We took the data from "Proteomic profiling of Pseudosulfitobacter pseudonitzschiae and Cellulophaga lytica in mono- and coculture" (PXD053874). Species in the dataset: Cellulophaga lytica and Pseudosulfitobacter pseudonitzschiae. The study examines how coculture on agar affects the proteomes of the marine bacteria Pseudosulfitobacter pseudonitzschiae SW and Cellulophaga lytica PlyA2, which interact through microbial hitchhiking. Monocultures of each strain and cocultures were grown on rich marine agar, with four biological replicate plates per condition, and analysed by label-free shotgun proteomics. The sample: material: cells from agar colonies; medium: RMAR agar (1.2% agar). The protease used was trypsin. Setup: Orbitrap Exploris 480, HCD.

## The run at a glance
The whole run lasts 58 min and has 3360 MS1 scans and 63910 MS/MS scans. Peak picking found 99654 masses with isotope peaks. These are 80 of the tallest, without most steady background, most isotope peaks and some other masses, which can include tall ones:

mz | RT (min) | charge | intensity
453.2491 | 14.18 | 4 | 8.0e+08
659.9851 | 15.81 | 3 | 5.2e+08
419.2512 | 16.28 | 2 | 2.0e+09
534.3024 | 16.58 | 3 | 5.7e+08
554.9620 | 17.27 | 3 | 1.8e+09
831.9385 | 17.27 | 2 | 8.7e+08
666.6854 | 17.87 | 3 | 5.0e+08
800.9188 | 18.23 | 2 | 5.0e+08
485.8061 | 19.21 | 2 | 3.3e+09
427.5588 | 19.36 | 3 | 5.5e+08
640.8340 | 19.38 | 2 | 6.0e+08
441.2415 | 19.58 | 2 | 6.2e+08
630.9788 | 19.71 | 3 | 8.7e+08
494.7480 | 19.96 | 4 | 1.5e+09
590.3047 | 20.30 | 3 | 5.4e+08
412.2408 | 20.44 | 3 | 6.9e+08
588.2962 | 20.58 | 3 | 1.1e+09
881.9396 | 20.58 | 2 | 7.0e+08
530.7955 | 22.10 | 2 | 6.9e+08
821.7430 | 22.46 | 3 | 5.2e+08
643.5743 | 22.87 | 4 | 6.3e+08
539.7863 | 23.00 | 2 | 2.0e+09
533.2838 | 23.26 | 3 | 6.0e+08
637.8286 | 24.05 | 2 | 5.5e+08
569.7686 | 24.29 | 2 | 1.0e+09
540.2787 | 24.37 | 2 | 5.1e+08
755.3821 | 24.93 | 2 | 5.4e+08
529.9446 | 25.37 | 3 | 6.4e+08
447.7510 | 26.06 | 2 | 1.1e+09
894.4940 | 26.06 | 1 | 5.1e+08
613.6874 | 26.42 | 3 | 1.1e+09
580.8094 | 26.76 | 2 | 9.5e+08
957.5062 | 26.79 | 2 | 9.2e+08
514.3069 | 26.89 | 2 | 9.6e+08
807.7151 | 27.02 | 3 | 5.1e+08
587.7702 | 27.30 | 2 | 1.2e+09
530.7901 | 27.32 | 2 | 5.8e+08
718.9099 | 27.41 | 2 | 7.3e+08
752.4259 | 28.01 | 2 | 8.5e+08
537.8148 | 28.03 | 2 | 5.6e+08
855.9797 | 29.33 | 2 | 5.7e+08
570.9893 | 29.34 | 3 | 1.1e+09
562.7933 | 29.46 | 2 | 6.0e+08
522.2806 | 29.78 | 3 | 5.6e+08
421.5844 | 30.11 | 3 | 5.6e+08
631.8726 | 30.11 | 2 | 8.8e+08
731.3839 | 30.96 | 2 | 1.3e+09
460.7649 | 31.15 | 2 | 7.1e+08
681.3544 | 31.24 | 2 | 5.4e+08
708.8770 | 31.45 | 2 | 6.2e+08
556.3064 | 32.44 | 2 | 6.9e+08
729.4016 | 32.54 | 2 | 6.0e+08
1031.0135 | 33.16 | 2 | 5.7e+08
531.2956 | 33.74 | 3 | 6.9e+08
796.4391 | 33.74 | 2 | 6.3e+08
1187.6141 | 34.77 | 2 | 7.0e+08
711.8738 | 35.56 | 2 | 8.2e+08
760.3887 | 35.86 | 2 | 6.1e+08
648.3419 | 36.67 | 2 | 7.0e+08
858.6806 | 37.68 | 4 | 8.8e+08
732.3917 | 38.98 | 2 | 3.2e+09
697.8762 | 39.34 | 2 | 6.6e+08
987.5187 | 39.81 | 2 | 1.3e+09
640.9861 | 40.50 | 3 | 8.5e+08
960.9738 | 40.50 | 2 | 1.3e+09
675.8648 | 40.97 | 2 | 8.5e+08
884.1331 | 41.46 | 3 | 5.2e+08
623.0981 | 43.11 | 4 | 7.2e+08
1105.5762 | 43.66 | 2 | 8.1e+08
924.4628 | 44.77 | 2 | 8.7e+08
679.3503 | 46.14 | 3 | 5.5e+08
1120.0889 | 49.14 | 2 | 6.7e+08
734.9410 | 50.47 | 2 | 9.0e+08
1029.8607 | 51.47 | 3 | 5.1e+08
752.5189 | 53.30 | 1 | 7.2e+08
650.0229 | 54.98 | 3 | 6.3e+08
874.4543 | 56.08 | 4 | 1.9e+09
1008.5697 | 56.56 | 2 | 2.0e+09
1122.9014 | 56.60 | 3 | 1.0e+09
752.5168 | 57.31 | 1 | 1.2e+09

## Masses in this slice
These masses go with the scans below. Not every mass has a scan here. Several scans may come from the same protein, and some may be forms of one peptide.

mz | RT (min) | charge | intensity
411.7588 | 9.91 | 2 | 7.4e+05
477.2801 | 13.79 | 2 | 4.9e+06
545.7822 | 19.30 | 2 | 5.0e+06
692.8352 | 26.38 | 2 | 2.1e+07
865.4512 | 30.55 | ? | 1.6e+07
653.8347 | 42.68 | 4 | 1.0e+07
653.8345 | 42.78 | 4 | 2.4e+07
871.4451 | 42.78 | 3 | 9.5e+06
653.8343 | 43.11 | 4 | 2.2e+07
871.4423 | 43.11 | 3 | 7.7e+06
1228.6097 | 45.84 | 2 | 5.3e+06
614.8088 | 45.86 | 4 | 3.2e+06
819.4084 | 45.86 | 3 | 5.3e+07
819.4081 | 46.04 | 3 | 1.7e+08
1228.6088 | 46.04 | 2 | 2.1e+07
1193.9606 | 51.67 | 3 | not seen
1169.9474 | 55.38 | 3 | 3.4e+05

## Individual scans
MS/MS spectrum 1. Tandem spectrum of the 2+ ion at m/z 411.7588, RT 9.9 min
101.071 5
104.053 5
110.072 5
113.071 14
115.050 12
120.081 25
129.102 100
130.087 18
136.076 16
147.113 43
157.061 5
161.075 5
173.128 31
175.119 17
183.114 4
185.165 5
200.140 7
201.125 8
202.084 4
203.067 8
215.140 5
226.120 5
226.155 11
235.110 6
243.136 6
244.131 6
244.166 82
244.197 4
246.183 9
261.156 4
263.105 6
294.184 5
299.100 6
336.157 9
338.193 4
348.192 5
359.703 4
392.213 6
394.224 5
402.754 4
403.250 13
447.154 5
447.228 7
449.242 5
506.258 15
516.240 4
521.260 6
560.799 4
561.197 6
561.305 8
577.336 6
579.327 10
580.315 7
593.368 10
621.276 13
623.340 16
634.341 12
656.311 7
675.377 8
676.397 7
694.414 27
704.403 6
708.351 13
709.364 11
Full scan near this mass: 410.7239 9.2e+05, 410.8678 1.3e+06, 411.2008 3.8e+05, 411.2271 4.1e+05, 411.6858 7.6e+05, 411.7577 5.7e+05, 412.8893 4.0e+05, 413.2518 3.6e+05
Peptide call: KTAYIVK - 0.98
Source protein: Acetyl-CoA acetyltransferase (Celly_2544, F0RIL7)
Peaks accounted for: y1-H2O at 129.102 | y1 at 147.113 | y6 at 694.414 | y1-NH3 at 130.087 | Y immonium at 136.076 | y5 at 593.368 | TAY internal at 336.157 | y2 at 246.183 | b6 at 676.397 | b4-NH3 at 447.228 | b5 at 577.336 | AYI internal at 348.192 | TAYI internal at 449.242 | prec-H2O 2+ at 402.754

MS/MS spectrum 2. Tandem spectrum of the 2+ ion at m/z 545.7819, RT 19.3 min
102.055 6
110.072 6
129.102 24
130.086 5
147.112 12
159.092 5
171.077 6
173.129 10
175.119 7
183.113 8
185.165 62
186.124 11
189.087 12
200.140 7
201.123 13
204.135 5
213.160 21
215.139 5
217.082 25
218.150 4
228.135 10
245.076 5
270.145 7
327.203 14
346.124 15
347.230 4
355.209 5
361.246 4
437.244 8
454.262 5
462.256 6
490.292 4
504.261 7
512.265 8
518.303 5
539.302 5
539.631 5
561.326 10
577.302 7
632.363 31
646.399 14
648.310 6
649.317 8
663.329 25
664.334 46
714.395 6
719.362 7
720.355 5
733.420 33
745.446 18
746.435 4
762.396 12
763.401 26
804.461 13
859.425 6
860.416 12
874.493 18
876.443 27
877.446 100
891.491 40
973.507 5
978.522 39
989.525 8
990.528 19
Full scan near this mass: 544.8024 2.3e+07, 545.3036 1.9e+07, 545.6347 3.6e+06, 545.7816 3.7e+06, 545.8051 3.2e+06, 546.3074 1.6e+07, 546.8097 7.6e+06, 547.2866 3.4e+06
Peptide call: TDELAAETIK - 0.90
Source protein: Acetyl-CoA acetyltransferase (Celly_2544, F0RIL7)
Peaks accounted for: y6 at 632.363 | b2 at 217.082 | y1-H2O at 129.102 | y8 at 874.493 | y7 at 745.446 | b3 at 346.124 | y1 at 147.112 | a2 at 189.087 | y5 at 561.326 | y9 at 989.525 | E immonium at 102.055 | y1-NH3 at 130.086 | y3 at 361.246 | y4 at 490.292
Another precursor seems to contribute: VLNVSNDSLK [z=2] - b2 at 213.160 | b3 at 327.203 | y3 at 347.230 | y4 at 462.256 | y6 at 663.329 | y7 at 762.396 | y8 at 876.443

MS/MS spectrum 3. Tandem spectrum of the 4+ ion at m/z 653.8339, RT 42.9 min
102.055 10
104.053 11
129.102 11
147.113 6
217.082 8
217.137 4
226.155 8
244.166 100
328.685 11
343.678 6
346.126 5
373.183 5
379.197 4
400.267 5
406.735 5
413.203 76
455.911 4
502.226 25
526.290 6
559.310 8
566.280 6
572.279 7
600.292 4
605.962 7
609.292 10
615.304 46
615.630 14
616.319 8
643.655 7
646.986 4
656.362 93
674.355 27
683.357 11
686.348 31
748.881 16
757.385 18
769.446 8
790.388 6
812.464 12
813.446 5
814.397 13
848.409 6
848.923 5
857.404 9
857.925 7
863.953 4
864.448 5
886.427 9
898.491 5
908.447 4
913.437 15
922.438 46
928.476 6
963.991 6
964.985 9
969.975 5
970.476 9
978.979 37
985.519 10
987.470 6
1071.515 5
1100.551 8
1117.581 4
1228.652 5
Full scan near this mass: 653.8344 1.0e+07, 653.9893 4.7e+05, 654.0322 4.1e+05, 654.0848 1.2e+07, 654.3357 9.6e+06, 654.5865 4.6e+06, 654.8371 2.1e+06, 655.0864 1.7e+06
Peptide call: RTDELAAETIKHMMSELPSLDPK - 0.99
Source protein: Acetyl-CoA acetyltransferase (Celly_2544, F0RIL7)
Peaks accounted for: y2 at 244.166 | y6 at 656.362 | PSLD internal at 413.203 | b16 2+ at 922.438 | b5 at 615.304 | b17 2+ at 978.979 | b6 at 686.348 | b12-H2O 2+ at 674.355 | b4 at 502.226 | b7 at 757.385 | b13 2+ at 748.881 | b16-H2O 2+ at 913.437 | b14 2+ at 814.397 | b12 2+ at 683.357 | y1-H2O at 129.102 | y6 2+ at 328.685 | M immonium at 104.053 | y9 at 985.519 | E immonium at 102.055 | b17-NH3 2+ at 970.476 | b8 at 886.427 | y7 at 769.446 | TD internal at 217.082 | y2-H2O at 226.155 | y5 at 559.310 | b10 at 1100.551 | b15 3+ at 572.279 | b15 2+ at 857.925 | y1 at 147.113 | y16 2+ at 928.476 | y17 2+ at 963.991 | b6 2+ at 343.678 | b21 3+ at 790.388 | b9 at 987.470 | b17-H2O 2+ at 969.975 | b11 at 1228.652 | b3 at 373.183 | y15 2+ M+1 at 864.448 | y8 at 898.491 | b15-H2O 2+ at 848.923 | TDE internal at 346.126 | y15 2+ at 863.953 | b7 2+ at 379.197 | b12 3+ at 455.911

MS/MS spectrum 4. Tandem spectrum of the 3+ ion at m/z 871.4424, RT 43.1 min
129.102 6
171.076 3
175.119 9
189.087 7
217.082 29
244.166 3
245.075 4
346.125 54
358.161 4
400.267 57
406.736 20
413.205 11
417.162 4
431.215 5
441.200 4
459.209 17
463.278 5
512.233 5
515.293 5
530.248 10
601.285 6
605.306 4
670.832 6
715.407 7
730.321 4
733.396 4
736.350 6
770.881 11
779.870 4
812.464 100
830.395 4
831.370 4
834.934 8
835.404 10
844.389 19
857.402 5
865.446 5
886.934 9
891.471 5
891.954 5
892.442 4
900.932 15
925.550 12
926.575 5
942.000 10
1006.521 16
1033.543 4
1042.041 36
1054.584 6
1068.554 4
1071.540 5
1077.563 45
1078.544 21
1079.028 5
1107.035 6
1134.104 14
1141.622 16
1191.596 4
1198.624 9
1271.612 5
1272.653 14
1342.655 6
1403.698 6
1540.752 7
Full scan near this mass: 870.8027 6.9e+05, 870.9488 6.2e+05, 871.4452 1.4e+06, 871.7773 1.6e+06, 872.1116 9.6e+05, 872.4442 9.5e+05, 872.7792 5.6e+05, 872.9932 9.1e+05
Peptide call: TDELAAETIKHMMSELPSLDPKR - 0.99
Source protein: Acetyl-CoA acetyltransferase (Celly_2544, F0RIL7)
Peaks accounted for: y7 at 812.464 | y3 at 400.267 | b3 at 346.125 | y19 2+ at 1077.563 | y18 2+ at 1042.041 | b2 at 217.082 | y7 2+ at 406.736 | b15 2+ at 844.389 | b4 at 459.209 | y10 at 1141.622 | y17 2+ at 1006.521 | b16 2+ at 900.932 | y20 2+ at 1134.104 | y11 at 1272.653 | y8 at 925.550 | PSLD internal at 413.205 | y13 2+ at 770.881 | b5 at 530.248 | y16 2+ at 942.000 | y1 at 175.119 | y21 2+ at 1198.624 | y14 2+ at 834.934 | y6 at 715.407 | y13 at 1540.752 | a2 at 189.087 | y12 at 1403.698 | b20 2+ at 1107.035 | y9 at 1054.584 | b12 2+ at 670.832 | b13 2+ at 736.350 | b6 at 601.285 | a4 at 431.215 | b5-H2O at 512.233 | y15 2+ at 891.471 | y8 2+ at 463.278 | y4 at 515.293 | prec-H2O 3+ at 865.446 | DE internal at 245.075 | b11 2+ at 605.306 | DEL internal at 358.161 | y18-NH3 2+ at 1033.543 | b4-H2O at 441.200 | b11-H2O at 1191.596 | b14 2+ at 779.870 | b7 at 730.321 | b8 at 831.370 | y19-H2O 2+ at 1068.554

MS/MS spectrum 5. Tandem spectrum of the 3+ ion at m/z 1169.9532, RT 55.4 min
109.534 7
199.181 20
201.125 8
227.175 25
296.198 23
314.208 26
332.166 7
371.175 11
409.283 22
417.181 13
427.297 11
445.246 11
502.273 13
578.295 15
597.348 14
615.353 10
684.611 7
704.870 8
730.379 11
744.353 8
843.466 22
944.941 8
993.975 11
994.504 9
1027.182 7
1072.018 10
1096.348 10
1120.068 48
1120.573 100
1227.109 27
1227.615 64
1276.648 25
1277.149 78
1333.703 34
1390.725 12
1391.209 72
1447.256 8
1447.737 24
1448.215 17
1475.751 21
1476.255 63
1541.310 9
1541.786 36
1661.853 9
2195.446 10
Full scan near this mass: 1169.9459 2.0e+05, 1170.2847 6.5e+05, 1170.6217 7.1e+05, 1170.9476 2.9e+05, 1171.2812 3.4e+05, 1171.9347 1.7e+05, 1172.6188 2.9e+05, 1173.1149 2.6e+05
Peptide call: LISLMGLDIVDVPGVTVNRFCSSGIETIGMATAK - 0.90
Source protein: Acetyl-CoA acetyltransferase (Celly_2544, F0RIL7)
Peaks accounted for: y22 2+ M+1 at 1120.573 | y24 2+ M+1 at 1227.615 | y29 2+ M+1 at 1476.255 | y22 2+ at 1120.068 | y24 2+ at 1227.109 | b3 at 314.208 | b2 at 227.175 | y25 2+ at 1276.648 | b3-H2O at 296.198 | b4-H2O at 409.283 | b8 at 843.466 | y29 2+ at 1475.751 | a2 at 199.181 | y6 at 578.295 | b6-H2O at 597.348 | MGLD internal at 417.181 | y27 2+ at 1390.725 | ISLM internal at 445.246 | b4 at 427.297 | b6 at 615.353 | y2-NH3 at 201.125 | y28 2+ at 1447.256 | SLM internal at 332.166

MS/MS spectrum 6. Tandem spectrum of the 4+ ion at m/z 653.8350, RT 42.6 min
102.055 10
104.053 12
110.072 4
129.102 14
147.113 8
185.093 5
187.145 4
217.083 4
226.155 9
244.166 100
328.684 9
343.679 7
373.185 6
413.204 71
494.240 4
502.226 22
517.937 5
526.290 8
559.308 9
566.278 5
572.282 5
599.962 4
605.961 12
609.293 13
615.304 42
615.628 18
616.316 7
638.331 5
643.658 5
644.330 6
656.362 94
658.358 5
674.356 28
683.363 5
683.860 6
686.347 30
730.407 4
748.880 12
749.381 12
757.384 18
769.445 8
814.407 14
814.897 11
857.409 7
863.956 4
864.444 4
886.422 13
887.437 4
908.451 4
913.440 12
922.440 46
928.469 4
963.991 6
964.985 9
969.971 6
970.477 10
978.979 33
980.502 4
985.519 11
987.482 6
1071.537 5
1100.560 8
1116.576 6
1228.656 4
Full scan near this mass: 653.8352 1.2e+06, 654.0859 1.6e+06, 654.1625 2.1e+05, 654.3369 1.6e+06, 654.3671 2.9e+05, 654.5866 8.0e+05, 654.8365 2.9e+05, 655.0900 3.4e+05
Same precursor as scan 3 and at about the same time. Shared peaks include that scan's y5, y6, y6 2+, y7, y9, y15 2+, y16 2+ and y17 2+.
Peptide call: RTDELAAETIKHMMSELPSLDPK - 0.99
Source protein: Acetyl-CoA acetyltransferase (Celly_2544, F0RIL7)
Peaks accounted for: y2 at 244.166 | y6 at 656.362 | PSLD internal at 413.204 | b16 2+ at 922.440 | b5 at 615.304 | b17 2+ at 978.979 | b6 at 686.347 | b12-H2O 2+ at 674.356 | b4 at 502.226 | b7 at 757.384 | y1-H2O at 129.102 | b14 2+ at 814.407 | b8 at 886.422 | b16-H2O 2+ at 913.440 | M immonium at 104.053 | b13 2+ M+1 at 749.381 | b13 2+ at 748.880 | y9 at 985.519 | E immonium at 102.055 | b17-NH3 2+ at 970.477 | y5 at 559.308 | y6 2+ at 328.684 | y2-H2O at 226.155 | y7 at 769.445 | y1 at 147.113 | b10 at 1100.560 | b6 2+ at 343.679 | b17-H2O 2+ at 969.971 | y17 2+ at 963.991 | b9 at 987.482 | b12 2+ M+1 at 683.860 | y10 at 1116.576 | b3 at 373.185 | b15 3+ at 572.282 | PS internal at 185.093 | b12 2+ at 683.363 | TD internal at 217.083 | y16 2+ at 928.469 | H immonium at 110.072 | b9 2+ at 494.240 | b11 at 1228.656 | y15 2+ at 863.956

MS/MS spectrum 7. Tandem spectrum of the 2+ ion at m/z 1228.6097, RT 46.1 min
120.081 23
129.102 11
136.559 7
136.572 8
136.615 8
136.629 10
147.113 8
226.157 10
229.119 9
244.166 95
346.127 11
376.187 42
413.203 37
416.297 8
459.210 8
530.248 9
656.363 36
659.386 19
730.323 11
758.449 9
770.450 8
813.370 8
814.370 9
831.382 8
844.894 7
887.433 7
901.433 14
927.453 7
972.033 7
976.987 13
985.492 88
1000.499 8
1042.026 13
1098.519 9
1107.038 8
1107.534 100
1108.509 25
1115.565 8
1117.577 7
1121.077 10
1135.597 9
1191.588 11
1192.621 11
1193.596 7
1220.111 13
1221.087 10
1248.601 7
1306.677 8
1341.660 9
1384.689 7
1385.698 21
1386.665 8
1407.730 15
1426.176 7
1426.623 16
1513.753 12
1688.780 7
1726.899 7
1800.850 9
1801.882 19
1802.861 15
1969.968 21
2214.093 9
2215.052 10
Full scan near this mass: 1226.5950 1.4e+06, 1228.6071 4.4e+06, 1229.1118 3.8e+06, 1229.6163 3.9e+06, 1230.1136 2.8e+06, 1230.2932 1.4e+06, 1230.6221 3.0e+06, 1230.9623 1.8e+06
Against scan 4, the neutral mass is about 156.10 Da lighter. Shared peaks include scan 4's b3, b4, b5, b7, b8 and b20 2+. Shifted by that mass: that scan's y3 to 244.166 (y2 here), y7 to 656.363 (y6 here).
Peptide call: TDELAAETIKHMMSELPSLDPK - 0.90
Source protein: Acetyl-CoA acetyltransferase (Celly_2544, F0RIL7)
Peaks accounted for: y2 at 244.166 | PSLD internal at 413.203 | y6 at 656.363 | prec-NH3 2+ at 1220.111 | b7 at 730.323 | b11-H2O at 1191.588 | y1-H2O at 129.102 | b3 at 346.127 | y2-H2O at 226.157 | b16 at 1800.850 | b20-NH3 2+ at 1098.519 | b5 at 530.248 | b8-H2O at 813.370 | y1 at 147.113 | b20 2+ at 1107.038 | b4 at 459.210 | b8 at 831.382 | y15 at 1726.899

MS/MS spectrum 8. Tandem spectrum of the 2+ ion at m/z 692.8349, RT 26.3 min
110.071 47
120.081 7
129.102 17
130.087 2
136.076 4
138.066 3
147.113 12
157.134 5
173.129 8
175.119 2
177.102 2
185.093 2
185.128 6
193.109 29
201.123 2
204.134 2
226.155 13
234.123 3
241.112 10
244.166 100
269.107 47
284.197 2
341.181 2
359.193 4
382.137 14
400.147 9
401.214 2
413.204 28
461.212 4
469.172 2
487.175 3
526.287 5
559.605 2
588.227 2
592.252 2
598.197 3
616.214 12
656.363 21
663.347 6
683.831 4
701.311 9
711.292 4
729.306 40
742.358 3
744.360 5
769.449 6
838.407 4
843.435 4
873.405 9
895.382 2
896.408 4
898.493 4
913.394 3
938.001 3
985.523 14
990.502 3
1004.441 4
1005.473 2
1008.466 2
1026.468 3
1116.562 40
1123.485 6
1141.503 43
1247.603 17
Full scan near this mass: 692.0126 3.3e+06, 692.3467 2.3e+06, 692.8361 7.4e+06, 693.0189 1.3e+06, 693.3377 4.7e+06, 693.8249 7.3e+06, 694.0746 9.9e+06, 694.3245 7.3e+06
Compared with scan 7, the neutral mass is about 1071.55 Da lighter. Shared peaks include scan 7's y1, y2 and y6. Moved by the same mass: that scan's b16 to 729.306 (b6 here).
Peptide call: HMMSELPSLDPK - 0.99
Source protein: Acetyl-CoA acetyltransferase (Celly_2544, F0RIL7)
Peaks accounted for: y2 at 244.166 | b2 at 269.107 | H immonium at 110.071 | b10 at 1141.503 | b6 at 729.306 | y10 at 1116.562 | PSLD internal at 413.204 | y6 at 656.363 | y1-H2O at 129.102 | y11 at 1247.603 | y9 at 985.523 | b3-H2O at 382.137 | y2-H2O at 226.155 | y1 at 147.113 | a2 at 241.112 | a6 at 701.311 | b3 at 400.147 | SL-CO internal at 173.129 | b10-H2O at 1123.485 | y7 at 769.449 | y3 at 359.193 | prec-H2O 2+ at 683.831 | b6-H2O at 711.292 | y8 at 898.493 | b9 at 1026.468 | b4 at 487.175 | b8 at 913.394 | SL internal at 201.123 | y1-NH3 at 130.087 | y3-H2O at 341.181 | b9-H2O at 1008.466 | PS internal at 185.093 | b8-H2O at 895.382 | b4-H2O at 469.172

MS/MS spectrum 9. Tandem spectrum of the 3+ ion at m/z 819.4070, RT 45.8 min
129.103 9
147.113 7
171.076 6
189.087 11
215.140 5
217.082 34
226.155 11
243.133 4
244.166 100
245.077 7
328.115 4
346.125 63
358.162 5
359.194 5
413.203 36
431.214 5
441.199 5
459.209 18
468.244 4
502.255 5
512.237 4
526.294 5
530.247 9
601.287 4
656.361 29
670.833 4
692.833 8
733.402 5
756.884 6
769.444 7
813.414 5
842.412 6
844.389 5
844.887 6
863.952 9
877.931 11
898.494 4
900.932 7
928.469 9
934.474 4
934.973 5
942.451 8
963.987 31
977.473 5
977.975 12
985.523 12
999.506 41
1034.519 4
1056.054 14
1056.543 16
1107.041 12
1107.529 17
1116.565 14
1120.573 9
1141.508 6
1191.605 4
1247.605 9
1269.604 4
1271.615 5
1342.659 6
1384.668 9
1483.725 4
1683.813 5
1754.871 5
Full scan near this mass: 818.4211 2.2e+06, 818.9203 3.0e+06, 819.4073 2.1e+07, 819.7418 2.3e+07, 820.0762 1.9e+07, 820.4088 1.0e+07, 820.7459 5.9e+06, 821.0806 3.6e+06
Same neutral mass as scan 7, in a different charge state and at about the same time. Recurring here: scan 7's b3, b4, b5, b20 2+, y1, y2 and y6.
Peptide call: TDELAAETIKHMMSELPSLDPK - 0.99
Source protein: Acetyl-CoA acetyltransferase (Celly_2544, F0RIL7)
Peaks accounted for: y2 at 244.166 | b3 at 346.125 | y18 2+ at 999.506 | PSLD internal at 413.203 | b2 at 217.082 | y17 2+ at 963.987 | y6 at 656.361 | b4 at 459.209 | y19 2+ at 1056.054 | y10 at 1116.565 | y9 at 985.523 | b20 2+ at 1107.041 | a2 at 189.087 | y2-H2O at 226.155 | y1-H2O at 129.103 | y16 2+ at 928.469 | y12 at 1384.668 | y20 2+ at 1120.573 | y15 2+ at 863.952 | y11 at 1247.605 | b5 at 530.247 | y12 2+ at 692.833 | DE internal at 245.077 | b16 2+ at 900.932 | y7 at 769.444 | y1 at 147.113 | b15 2+ M+1 at 844.887 | y13 2+ at 756.884 | a4 at 431.214 | DEL internal at 358.162 | b15 2+ at 844.389 | y14 2+ at 813.414 | y3 at 359.194 | b4-H2O at 441.199 | a5 at 502.255 | TI internal at 215.140 | b5-H2O at 512.237 | EL internal at 243.133 | y8 at 898.494 | b12 2+ at 670.833 | b6 at 601.287 | b3-H2O at 328.115 | b11-H2O at 1191.605

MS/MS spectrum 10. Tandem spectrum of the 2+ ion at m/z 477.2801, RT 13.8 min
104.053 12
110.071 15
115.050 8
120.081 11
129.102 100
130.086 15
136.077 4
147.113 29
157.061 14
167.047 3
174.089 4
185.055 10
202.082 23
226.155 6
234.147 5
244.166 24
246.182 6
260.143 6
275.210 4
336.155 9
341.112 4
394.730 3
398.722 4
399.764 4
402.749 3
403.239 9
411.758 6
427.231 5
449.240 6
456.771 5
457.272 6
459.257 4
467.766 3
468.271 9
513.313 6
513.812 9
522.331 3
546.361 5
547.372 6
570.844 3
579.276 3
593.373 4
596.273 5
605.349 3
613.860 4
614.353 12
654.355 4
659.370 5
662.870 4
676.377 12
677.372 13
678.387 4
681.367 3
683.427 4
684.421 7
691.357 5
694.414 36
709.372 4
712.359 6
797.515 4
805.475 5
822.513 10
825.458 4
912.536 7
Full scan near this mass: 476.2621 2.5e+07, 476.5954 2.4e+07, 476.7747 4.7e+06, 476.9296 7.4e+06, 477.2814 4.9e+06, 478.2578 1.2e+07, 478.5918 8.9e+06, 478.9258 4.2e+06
Relative to scan 1, this peptide measures about 131.04 Da heavier. The peaks in common include scan 1's y1, y2, y5 and y6.
Peptide call: MKTAYIVK - 0.99
Source protein: Acetyl-CoA acetyltransferase (Celly_2544, F0RIL7)
Peaks accounted for: y1-H2O at 129.102 | y6 at 694.414 | y1 at 147.113 | y1-NH3 at 130.086 | M immonium at 104.053 | y7 at 822.513 | prec-H2O 2+ at 468.271 | TAY internal at 336.155 | y7 2+ at 411.758 | TAYI internal at 449.240 | y2 at 246.182 | b2 at 260.143 | y7-NH3 at 805.475 | b6-NH3 at 691.357 | y5 at 593.373 | Y immonium at 136.077 | y4 at 522.331 | y7-H2O 2+ at 402.749

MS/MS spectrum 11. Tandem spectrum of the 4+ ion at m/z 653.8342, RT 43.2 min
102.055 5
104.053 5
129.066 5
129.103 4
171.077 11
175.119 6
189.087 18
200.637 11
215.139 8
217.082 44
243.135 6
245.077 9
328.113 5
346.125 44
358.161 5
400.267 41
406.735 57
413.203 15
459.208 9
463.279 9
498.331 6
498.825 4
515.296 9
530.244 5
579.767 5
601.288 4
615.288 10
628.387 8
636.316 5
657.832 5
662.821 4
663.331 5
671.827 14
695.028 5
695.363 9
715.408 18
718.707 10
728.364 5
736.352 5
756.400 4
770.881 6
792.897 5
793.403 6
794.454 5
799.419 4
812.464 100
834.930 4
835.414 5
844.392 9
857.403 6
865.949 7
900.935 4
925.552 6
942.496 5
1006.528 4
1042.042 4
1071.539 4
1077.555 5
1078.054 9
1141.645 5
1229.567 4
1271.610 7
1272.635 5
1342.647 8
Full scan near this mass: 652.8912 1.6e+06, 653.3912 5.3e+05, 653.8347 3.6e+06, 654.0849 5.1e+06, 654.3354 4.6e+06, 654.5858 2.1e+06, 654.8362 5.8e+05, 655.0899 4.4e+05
Same neutral mass as scan 4, at another charge and at about the same time. Recurring here: scan 4's y7 2+, y8, y8 2+, y13 2+, y14 2+, y17 2+, y18 2+ and y19 2+.
Peptide call: TDELAAETIKHMMSELPSLDPKR - 0.99
Source protein: Acetyl-CoA acetyltransferase (Celly_2544, F0RIL7)
Peaks accounted for: y7 at 812.464 | y7 2+ at 406.735 | b2 at 217.082 | b3 at 346.125 | y3 at 400.267 | a2 at 189.087 | y6 at 715.408 | PSLD internal at 413.203 | y3 2+ at 200.637 | y19 3+ at 718.707 | b4 at 459.208 | y18 3+ M+1 at 695.363 | y4 at 515.296 | DE internal at 245.077 | b15 2+ at 844.392 | y19 2+ M+1 at 1078.054 | y8 2+ at 463.279 | TI internal at 215.139 | y5 at 628.387 | y13 2+ at 770.881 | y8 at 925.552 | EL internal at 243.135 | y1 at 175.119 | b3-H2O at 328.113 | y18 3+ at 695.028 | b13 2+ at 736.352 | E immonium at 102.055 | DEL internal at 358.161 | M immonium at 104.053 | b5 at 530.244 | y19 2+ at 1077.555 | y7-H2O at 794.454 | y18 2+ at 1042.042 | b6 at 601.288 | y21 3+ at 799.419 | y14 2+ at 834.930 | y20 3+ at 756.400 | y17 2+ at 1006.528 | b16 2+ at 900.935

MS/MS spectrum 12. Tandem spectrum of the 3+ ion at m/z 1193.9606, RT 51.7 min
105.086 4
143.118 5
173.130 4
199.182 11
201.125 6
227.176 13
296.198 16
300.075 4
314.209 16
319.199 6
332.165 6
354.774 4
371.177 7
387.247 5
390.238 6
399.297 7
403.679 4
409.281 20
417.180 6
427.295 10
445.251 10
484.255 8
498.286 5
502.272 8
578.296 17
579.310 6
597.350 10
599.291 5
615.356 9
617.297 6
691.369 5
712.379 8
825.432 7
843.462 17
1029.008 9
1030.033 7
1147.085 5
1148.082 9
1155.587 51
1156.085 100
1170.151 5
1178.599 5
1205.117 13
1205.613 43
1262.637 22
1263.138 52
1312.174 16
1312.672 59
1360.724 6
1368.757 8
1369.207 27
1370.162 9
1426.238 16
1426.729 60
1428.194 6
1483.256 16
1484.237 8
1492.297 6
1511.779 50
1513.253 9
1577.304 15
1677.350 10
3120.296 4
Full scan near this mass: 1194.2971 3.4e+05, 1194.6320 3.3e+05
Peptide call: LISLMGLDIVDVPGVTVN[+0.9840]RFC[+71.0371]SSGIETIGMATAK - 0.25
Source protein: Acetyl-CoA acetyltransferase (Celly_2544, F0RIL7), if the peptide is right
Peaks accounted for: y22 2+ at 1156.085 | y27 2+ at 1426.729 | y25 2+ at 1312.672 | y24 2+ at 1263.138 | y29 2+ at 1511.779 | y23 2+ at 1205.613 | y26 2+ at 1369.207 | b4-H2O at 409.281 | y6 at 578.296 | b8 at 843.462 | b3-H2O at 296.198 | b3 at 314.209 | y28 2+ at 1483.256 | y30 2+ at 1577.304 | b2 at 227.176 | a2 at 199.182 | ISLM internal at 445.251 | b6-H2O at 597.350 | y32 2+ at 1677.350 | b4 at 427.295 | b6 at 615.356 | a4 at 399.297 | y4 at 390.238 | SLM internal at 332.165 | y2-NH3 at 201.125 | y3 at 319.199 | MGLD internal at 417.180 | y22-H2O 2+ at 1147.085 | y12 at 1178.599 | y7 at 691.369

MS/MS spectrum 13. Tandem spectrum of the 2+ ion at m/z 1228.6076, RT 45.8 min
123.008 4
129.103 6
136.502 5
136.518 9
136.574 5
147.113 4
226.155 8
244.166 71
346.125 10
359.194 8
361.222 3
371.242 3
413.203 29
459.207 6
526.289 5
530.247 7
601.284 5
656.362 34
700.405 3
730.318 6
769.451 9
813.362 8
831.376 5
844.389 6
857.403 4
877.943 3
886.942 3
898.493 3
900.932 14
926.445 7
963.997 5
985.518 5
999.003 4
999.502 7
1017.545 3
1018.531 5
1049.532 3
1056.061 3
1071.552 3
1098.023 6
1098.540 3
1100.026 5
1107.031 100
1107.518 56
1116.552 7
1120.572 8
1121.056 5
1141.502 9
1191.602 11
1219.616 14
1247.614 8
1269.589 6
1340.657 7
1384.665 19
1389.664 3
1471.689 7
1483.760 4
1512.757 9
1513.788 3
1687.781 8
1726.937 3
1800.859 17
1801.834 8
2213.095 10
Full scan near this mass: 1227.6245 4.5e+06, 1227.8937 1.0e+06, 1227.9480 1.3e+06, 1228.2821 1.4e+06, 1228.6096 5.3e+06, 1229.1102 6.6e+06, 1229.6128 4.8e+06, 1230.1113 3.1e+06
The same neutral mass as scan 9, at another charge and at about the same time. The peaks in common include scan 9's y9, y10, y11, y12, y17 2+, y18 2+, y19 2+ and y20 2+.
Peptide call: TDELAAETIKHMMSELPSLDPK - 0.99
Source protein: Acetyl-CoA acetyltransferase (Celly_2544, F0RIL7)
Peaks accounted for: b20 2+ at 1107.031 | y2 at 244.166 | y6 at 656.362 | PSLD internal at 413.203 | y12 at 1384.665 | b16 at 1800.859 | prec-H2O 2+ at 1219.616 | b16 2+ at 900.932 | b11-H2O at 1191.602 | b3 at 346.125 | y13 at 1512.757 | y7 at 769.451 | y11 at 1247.614 | y2-H2O at 226.155 | b8-H2O at 813.362 | y3 at 359.194 | y20 2+ at 1120.572 | b15 at 1687.781 | b9-H2O at 926.445 | y18 2+ at 999.502 | b12 at 1340.657 | y10 at 1116.552 | b13 at 1471.689 | b5 at 530.247 | b20-H2O 2+ at 1098.023 | b7 at 730.318 | b15 2+ at 844.389 | b4 at 459.207 | y1-H2O at 129.103 | b6 at 601.284 | b8 at 831.376 | y9 at 985.518 | y17 2+ at 963.997 | y1 at 147.113 | y10-H2O at 1098.540 | b19 2+ at 1049.532 | y19 2+ at 1056.061 | y8 at 898.493

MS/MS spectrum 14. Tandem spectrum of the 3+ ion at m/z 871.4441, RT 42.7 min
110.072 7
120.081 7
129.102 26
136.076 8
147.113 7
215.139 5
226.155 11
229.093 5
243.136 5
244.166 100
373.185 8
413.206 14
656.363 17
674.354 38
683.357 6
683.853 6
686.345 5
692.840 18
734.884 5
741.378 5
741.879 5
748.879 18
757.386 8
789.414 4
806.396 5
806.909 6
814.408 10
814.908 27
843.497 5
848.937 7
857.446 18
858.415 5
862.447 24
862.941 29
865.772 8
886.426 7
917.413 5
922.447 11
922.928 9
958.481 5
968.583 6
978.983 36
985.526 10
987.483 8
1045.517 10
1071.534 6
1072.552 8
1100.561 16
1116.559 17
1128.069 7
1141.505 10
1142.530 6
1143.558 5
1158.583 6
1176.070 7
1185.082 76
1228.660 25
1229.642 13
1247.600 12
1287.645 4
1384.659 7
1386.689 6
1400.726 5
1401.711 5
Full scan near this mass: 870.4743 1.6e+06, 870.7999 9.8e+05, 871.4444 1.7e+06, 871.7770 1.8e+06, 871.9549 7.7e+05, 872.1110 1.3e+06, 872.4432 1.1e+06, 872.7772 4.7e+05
The same neutral mass as scan 6, in a different charge state and at about the same time. The peaks in common include that scan's b14 2+, b16 2+, b17 2+, y1, y2, y6, y9 and y10.
Peptide call: RTDELAAETIKHMMSELPSLDPK - 0.99
Source protein: Acetyl-CoA acetyltransferase (Celly_2544, F0RIL7)
Peaks accounted for: y2 at 244.166 | b21 2+ at 1185.082 | b12-H2O 2+ at 674.354 | b17 2+ at 978.983 | y1-H2O at 129.102 | b11 at 1228.660 | b13 2+ at 748.879 | y12 2+ at 692.840 | y6 at 656.363 | y10 at 1116.559 | b10 at 1100.561 | PSLD internal at 413.206 | y11 at 1247.600 | b16 2+ at 922.447 | y2-H2O at 226.155 | b14 2+ at 814.408 | y9 at 985.526 | b3 at 373.185 | b7 at 757.386 | prec-NH3 3+ at 865.772 | b9 at 987.483 | b8 at 886.426 | y12 at 1384.659 | H immonium at 110.072 | b21-H2O 2+ at 1176.070 | y1 at 147.113 | b12 2+ M+1 at 683.853 | b12 2+ at 683.357 | EL internal at 243.136 | TI internal at 215.139 | b6 at 686.345

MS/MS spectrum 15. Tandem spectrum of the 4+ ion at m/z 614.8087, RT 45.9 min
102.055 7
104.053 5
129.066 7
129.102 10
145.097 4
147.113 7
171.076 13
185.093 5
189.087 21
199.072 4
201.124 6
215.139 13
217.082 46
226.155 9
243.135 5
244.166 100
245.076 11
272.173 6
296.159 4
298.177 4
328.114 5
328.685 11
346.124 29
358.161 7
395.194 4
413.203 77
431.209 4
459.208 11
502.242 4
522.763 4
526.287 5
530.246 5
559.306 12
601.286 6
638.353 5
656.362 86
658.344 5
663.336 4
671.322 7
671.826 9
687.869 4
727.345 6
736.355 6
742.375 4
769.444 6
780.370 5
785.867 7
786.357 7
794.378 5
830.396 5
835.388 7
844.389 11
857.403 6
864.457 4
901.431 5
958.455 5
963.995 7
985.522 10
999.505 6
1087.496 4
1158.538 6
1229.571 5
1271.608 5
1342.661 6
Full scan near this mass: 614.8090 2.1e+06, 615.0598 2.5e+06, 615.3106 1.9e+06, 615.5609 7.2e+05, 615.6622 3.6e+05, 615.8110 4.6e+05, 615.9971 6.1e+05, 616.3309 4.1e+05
The same neutral mass as scan 7, at another charge and at about the same time. Shared peaks include scan 7's b3, b4, b5, y1, y2 and y6.
Peptide call: TDELAAETIKHMMSELPSLDPK - 0.99
Source protein: Acetyl-CoA acetyltransferase (Celly_2544, F0RIL7)
Peaks accounted for: y2 at 244.166 | y6 at 656.362 | PSLD internal at 413.203 | b2 at 217.082 | b3 at 346.124 | a2 at 189.087 | TI internal at 215.139 | y5 at 559.306 | b15 2+ at 844.389 | y6 2+ at 328.685 | DE internal at 245.076 | b4 at 459.208 | y1-H2O at 129.102 | y9 at 985.522 | y2-H2O at 226.155 | y17 2+ at 963.995 | b15-H2O 2+ at 835.388 | DEL internal at 358.161 | y1 at 147.113 | E immonium at 102.055 | y7 at 769.444 | b13 2+ at 736.355 | b6 at 601.286 | SL internal at 201.124 | b13-H2O 2+ at 727.345 | y18 2+ at 999.505 | M immonium at 104.053 | EL internal at 243.135 | b3-H2O at 328.114 | PS internal at 185.093 | y6-H2O at 638.353 | b5 at 530.246 | b2-H2O at 199.072 | LPS internal at 298.177

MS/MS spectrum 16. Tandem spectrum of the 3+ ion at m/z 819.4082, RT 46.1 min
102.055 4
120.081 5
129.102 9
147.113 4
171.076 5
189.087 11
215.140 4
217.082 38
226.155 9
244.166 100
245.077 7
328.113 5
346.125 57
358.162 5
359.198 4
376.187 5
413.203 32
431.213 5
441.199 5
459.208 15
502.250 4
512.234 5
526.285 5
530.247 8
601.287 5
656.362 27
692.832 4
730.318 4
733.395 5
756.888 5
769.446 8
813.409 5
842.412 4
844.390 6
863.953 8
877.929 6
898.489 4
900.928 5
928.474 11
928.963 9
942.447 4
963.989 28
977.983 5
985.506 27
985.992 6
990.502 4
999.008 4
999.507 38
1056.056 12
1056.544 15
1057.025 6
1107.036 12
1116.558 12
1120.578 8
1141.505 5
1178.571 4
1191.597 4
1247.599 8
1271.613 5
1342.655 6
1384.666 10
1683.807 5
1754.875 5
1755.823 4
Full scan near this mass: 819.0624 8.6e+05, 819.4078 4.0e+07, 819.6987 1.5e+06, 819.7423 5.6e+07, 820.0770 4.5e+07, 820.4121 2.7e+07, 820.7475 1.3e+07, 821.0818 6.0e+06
Same neutral mass as scan 7, at another charge and at about the same time. The peaks in common include scan 7's b3, b4, b5, b7, b20 2+, y1, y2 and y6.
Peptide call: TDELAAETIKHMMSELPSLDPK - 0.99
Source protein: Acetyl-CoA acetyltransferase (Celly_2544, F0RIL7)
Peaks accounted for: y2 at 244.166 | b3 at 346.125 | b2 at 217.082 | y18 2+ at 999.507 | PSLD internal at 413.203 | y17 2+ at 963.989 | y9 at 985.506 | y6 at 656.362 | b4 at 459.208 | y19 2+ at 1056.056 | b20 2+ at 1107.036 | y10 at 1116.558 | y16 2+ at 928.474 | a2 at 189.087 | y12 at 1384.666 | y1-H2O at 129.102 | y2-H2O at 226.155 | y15 2+ at 863.953 | y20 2+ at 1120.578 | b5 at 530.247 | y11 at 1247.599 | y7 at 769.446 | DE internal at 245.077 | b15 2+ at 844.390 | y14 2+ at 813.409 | b16 2+ at 900.928 | y13 2+ at 756.888 | b6 at 601.287 | a4 at 431.213 | b3-H2O at 328.113 | b4-H2O at 441.199 | DEL internal at 358.162 | b5-H2O at 512.234 | y1 at 147.113 | y12 2+ at 692.832 | TI internal at 215.140 | y18-H2O 2+ at 990.502 | y8 at 898.489 | y3 at 359.198 | b11-H2O at 1191.597 | b7 at 730.318 | E immonium at 102.055 | a5 at 502.250

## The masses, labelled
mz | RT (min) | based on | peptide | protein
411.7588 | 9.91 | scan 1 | KTAYIVK | Acetyl-CoA acetyltransferase (F0RIL7)
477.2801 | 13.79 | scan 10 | MKTAYIVK | Acetyl-CoA acetyltransferase (F0RIL7)
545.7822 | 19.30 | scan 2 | TDELAAETIK | Acetyl-CoA acetyltransferase (F0RIL7)
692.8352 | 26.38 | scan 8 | HMMSELPSLDPK | Acetyl-CoA acetyltransferase (F0RIL7)
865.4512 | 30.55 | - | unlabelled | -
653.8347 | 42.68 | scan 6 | RTDELAAETIKHMMSELPSLDPK | Acetyl-CoA acetyltransferase (F0RIL7)
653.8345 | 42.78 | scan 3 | RTDELAAETIKHMMSELPSLDPK | Acetyl-CoA acetyltransferase (F0RIL7)
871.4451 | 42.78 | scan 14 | RTDELAAETIKHMMSELPSLDPK | Acetyl-CoA acetyltransferase (F0RIL7)
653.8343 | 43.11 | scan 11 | TDELAAETIKHMMSELPSLDPKR | Acetyl-CoA acetyltransferase (F0RIL7)
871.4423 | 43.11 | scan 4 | TDELAAETIKHMMSELPSLDPKR | Acetyl-CoA acetyltransferase (F0RIL7)
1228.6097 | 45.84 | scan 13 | TDELAAETIKHMMSELPSLDPK | Acetyl-CoA acetyltransferase (F0RIL7)
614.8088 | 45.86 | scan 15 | TDELAAETIKHMMSELPSLDPK | Acetyl-CoA acetyltransferase (F0RIL7)
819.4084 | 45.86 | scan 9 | TDELAAETIKHMMSELPSLDPK | Acetyl-CoA acetyltransferase (F0RIL7)
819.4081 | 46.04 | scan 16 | TDELAAETIKHMMSELPSLDPK | Acetyl-CoA acetyltransferase (F0RIL7)
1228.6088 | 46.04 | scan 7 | TDELAAETIKHMMSELPSLDPK | Acetyl-CoA acetyltransferase (F0RIL7)
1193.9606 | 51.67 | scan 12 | LISLMGLDIVDVPGVTVN[+0.9840]RFC[+71.0371]SSGIETIGMATAK (only a guess) | Acetyl-CoA acetyltransferase (F0RIL7), if the peptide is right
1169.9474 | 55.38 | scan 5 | LISLMGLDIVDVPGVTVNRFCSSGIETIGMATAK | Acetyl-CoA acetyltransferase (F0RIL7)

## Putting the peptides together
- Scans 1, 2, 3, 4, 5, 6, 7, 8, 9, 10, 11, 13, 14, 15 and 16: 8 peptides of Acetyl-CoA acetyltransferase (Celly_2544, F0RIL7). These scans cover residues 1-8, 26-49 and 71-104 of its 396 residues. Scan 12 may belong here too.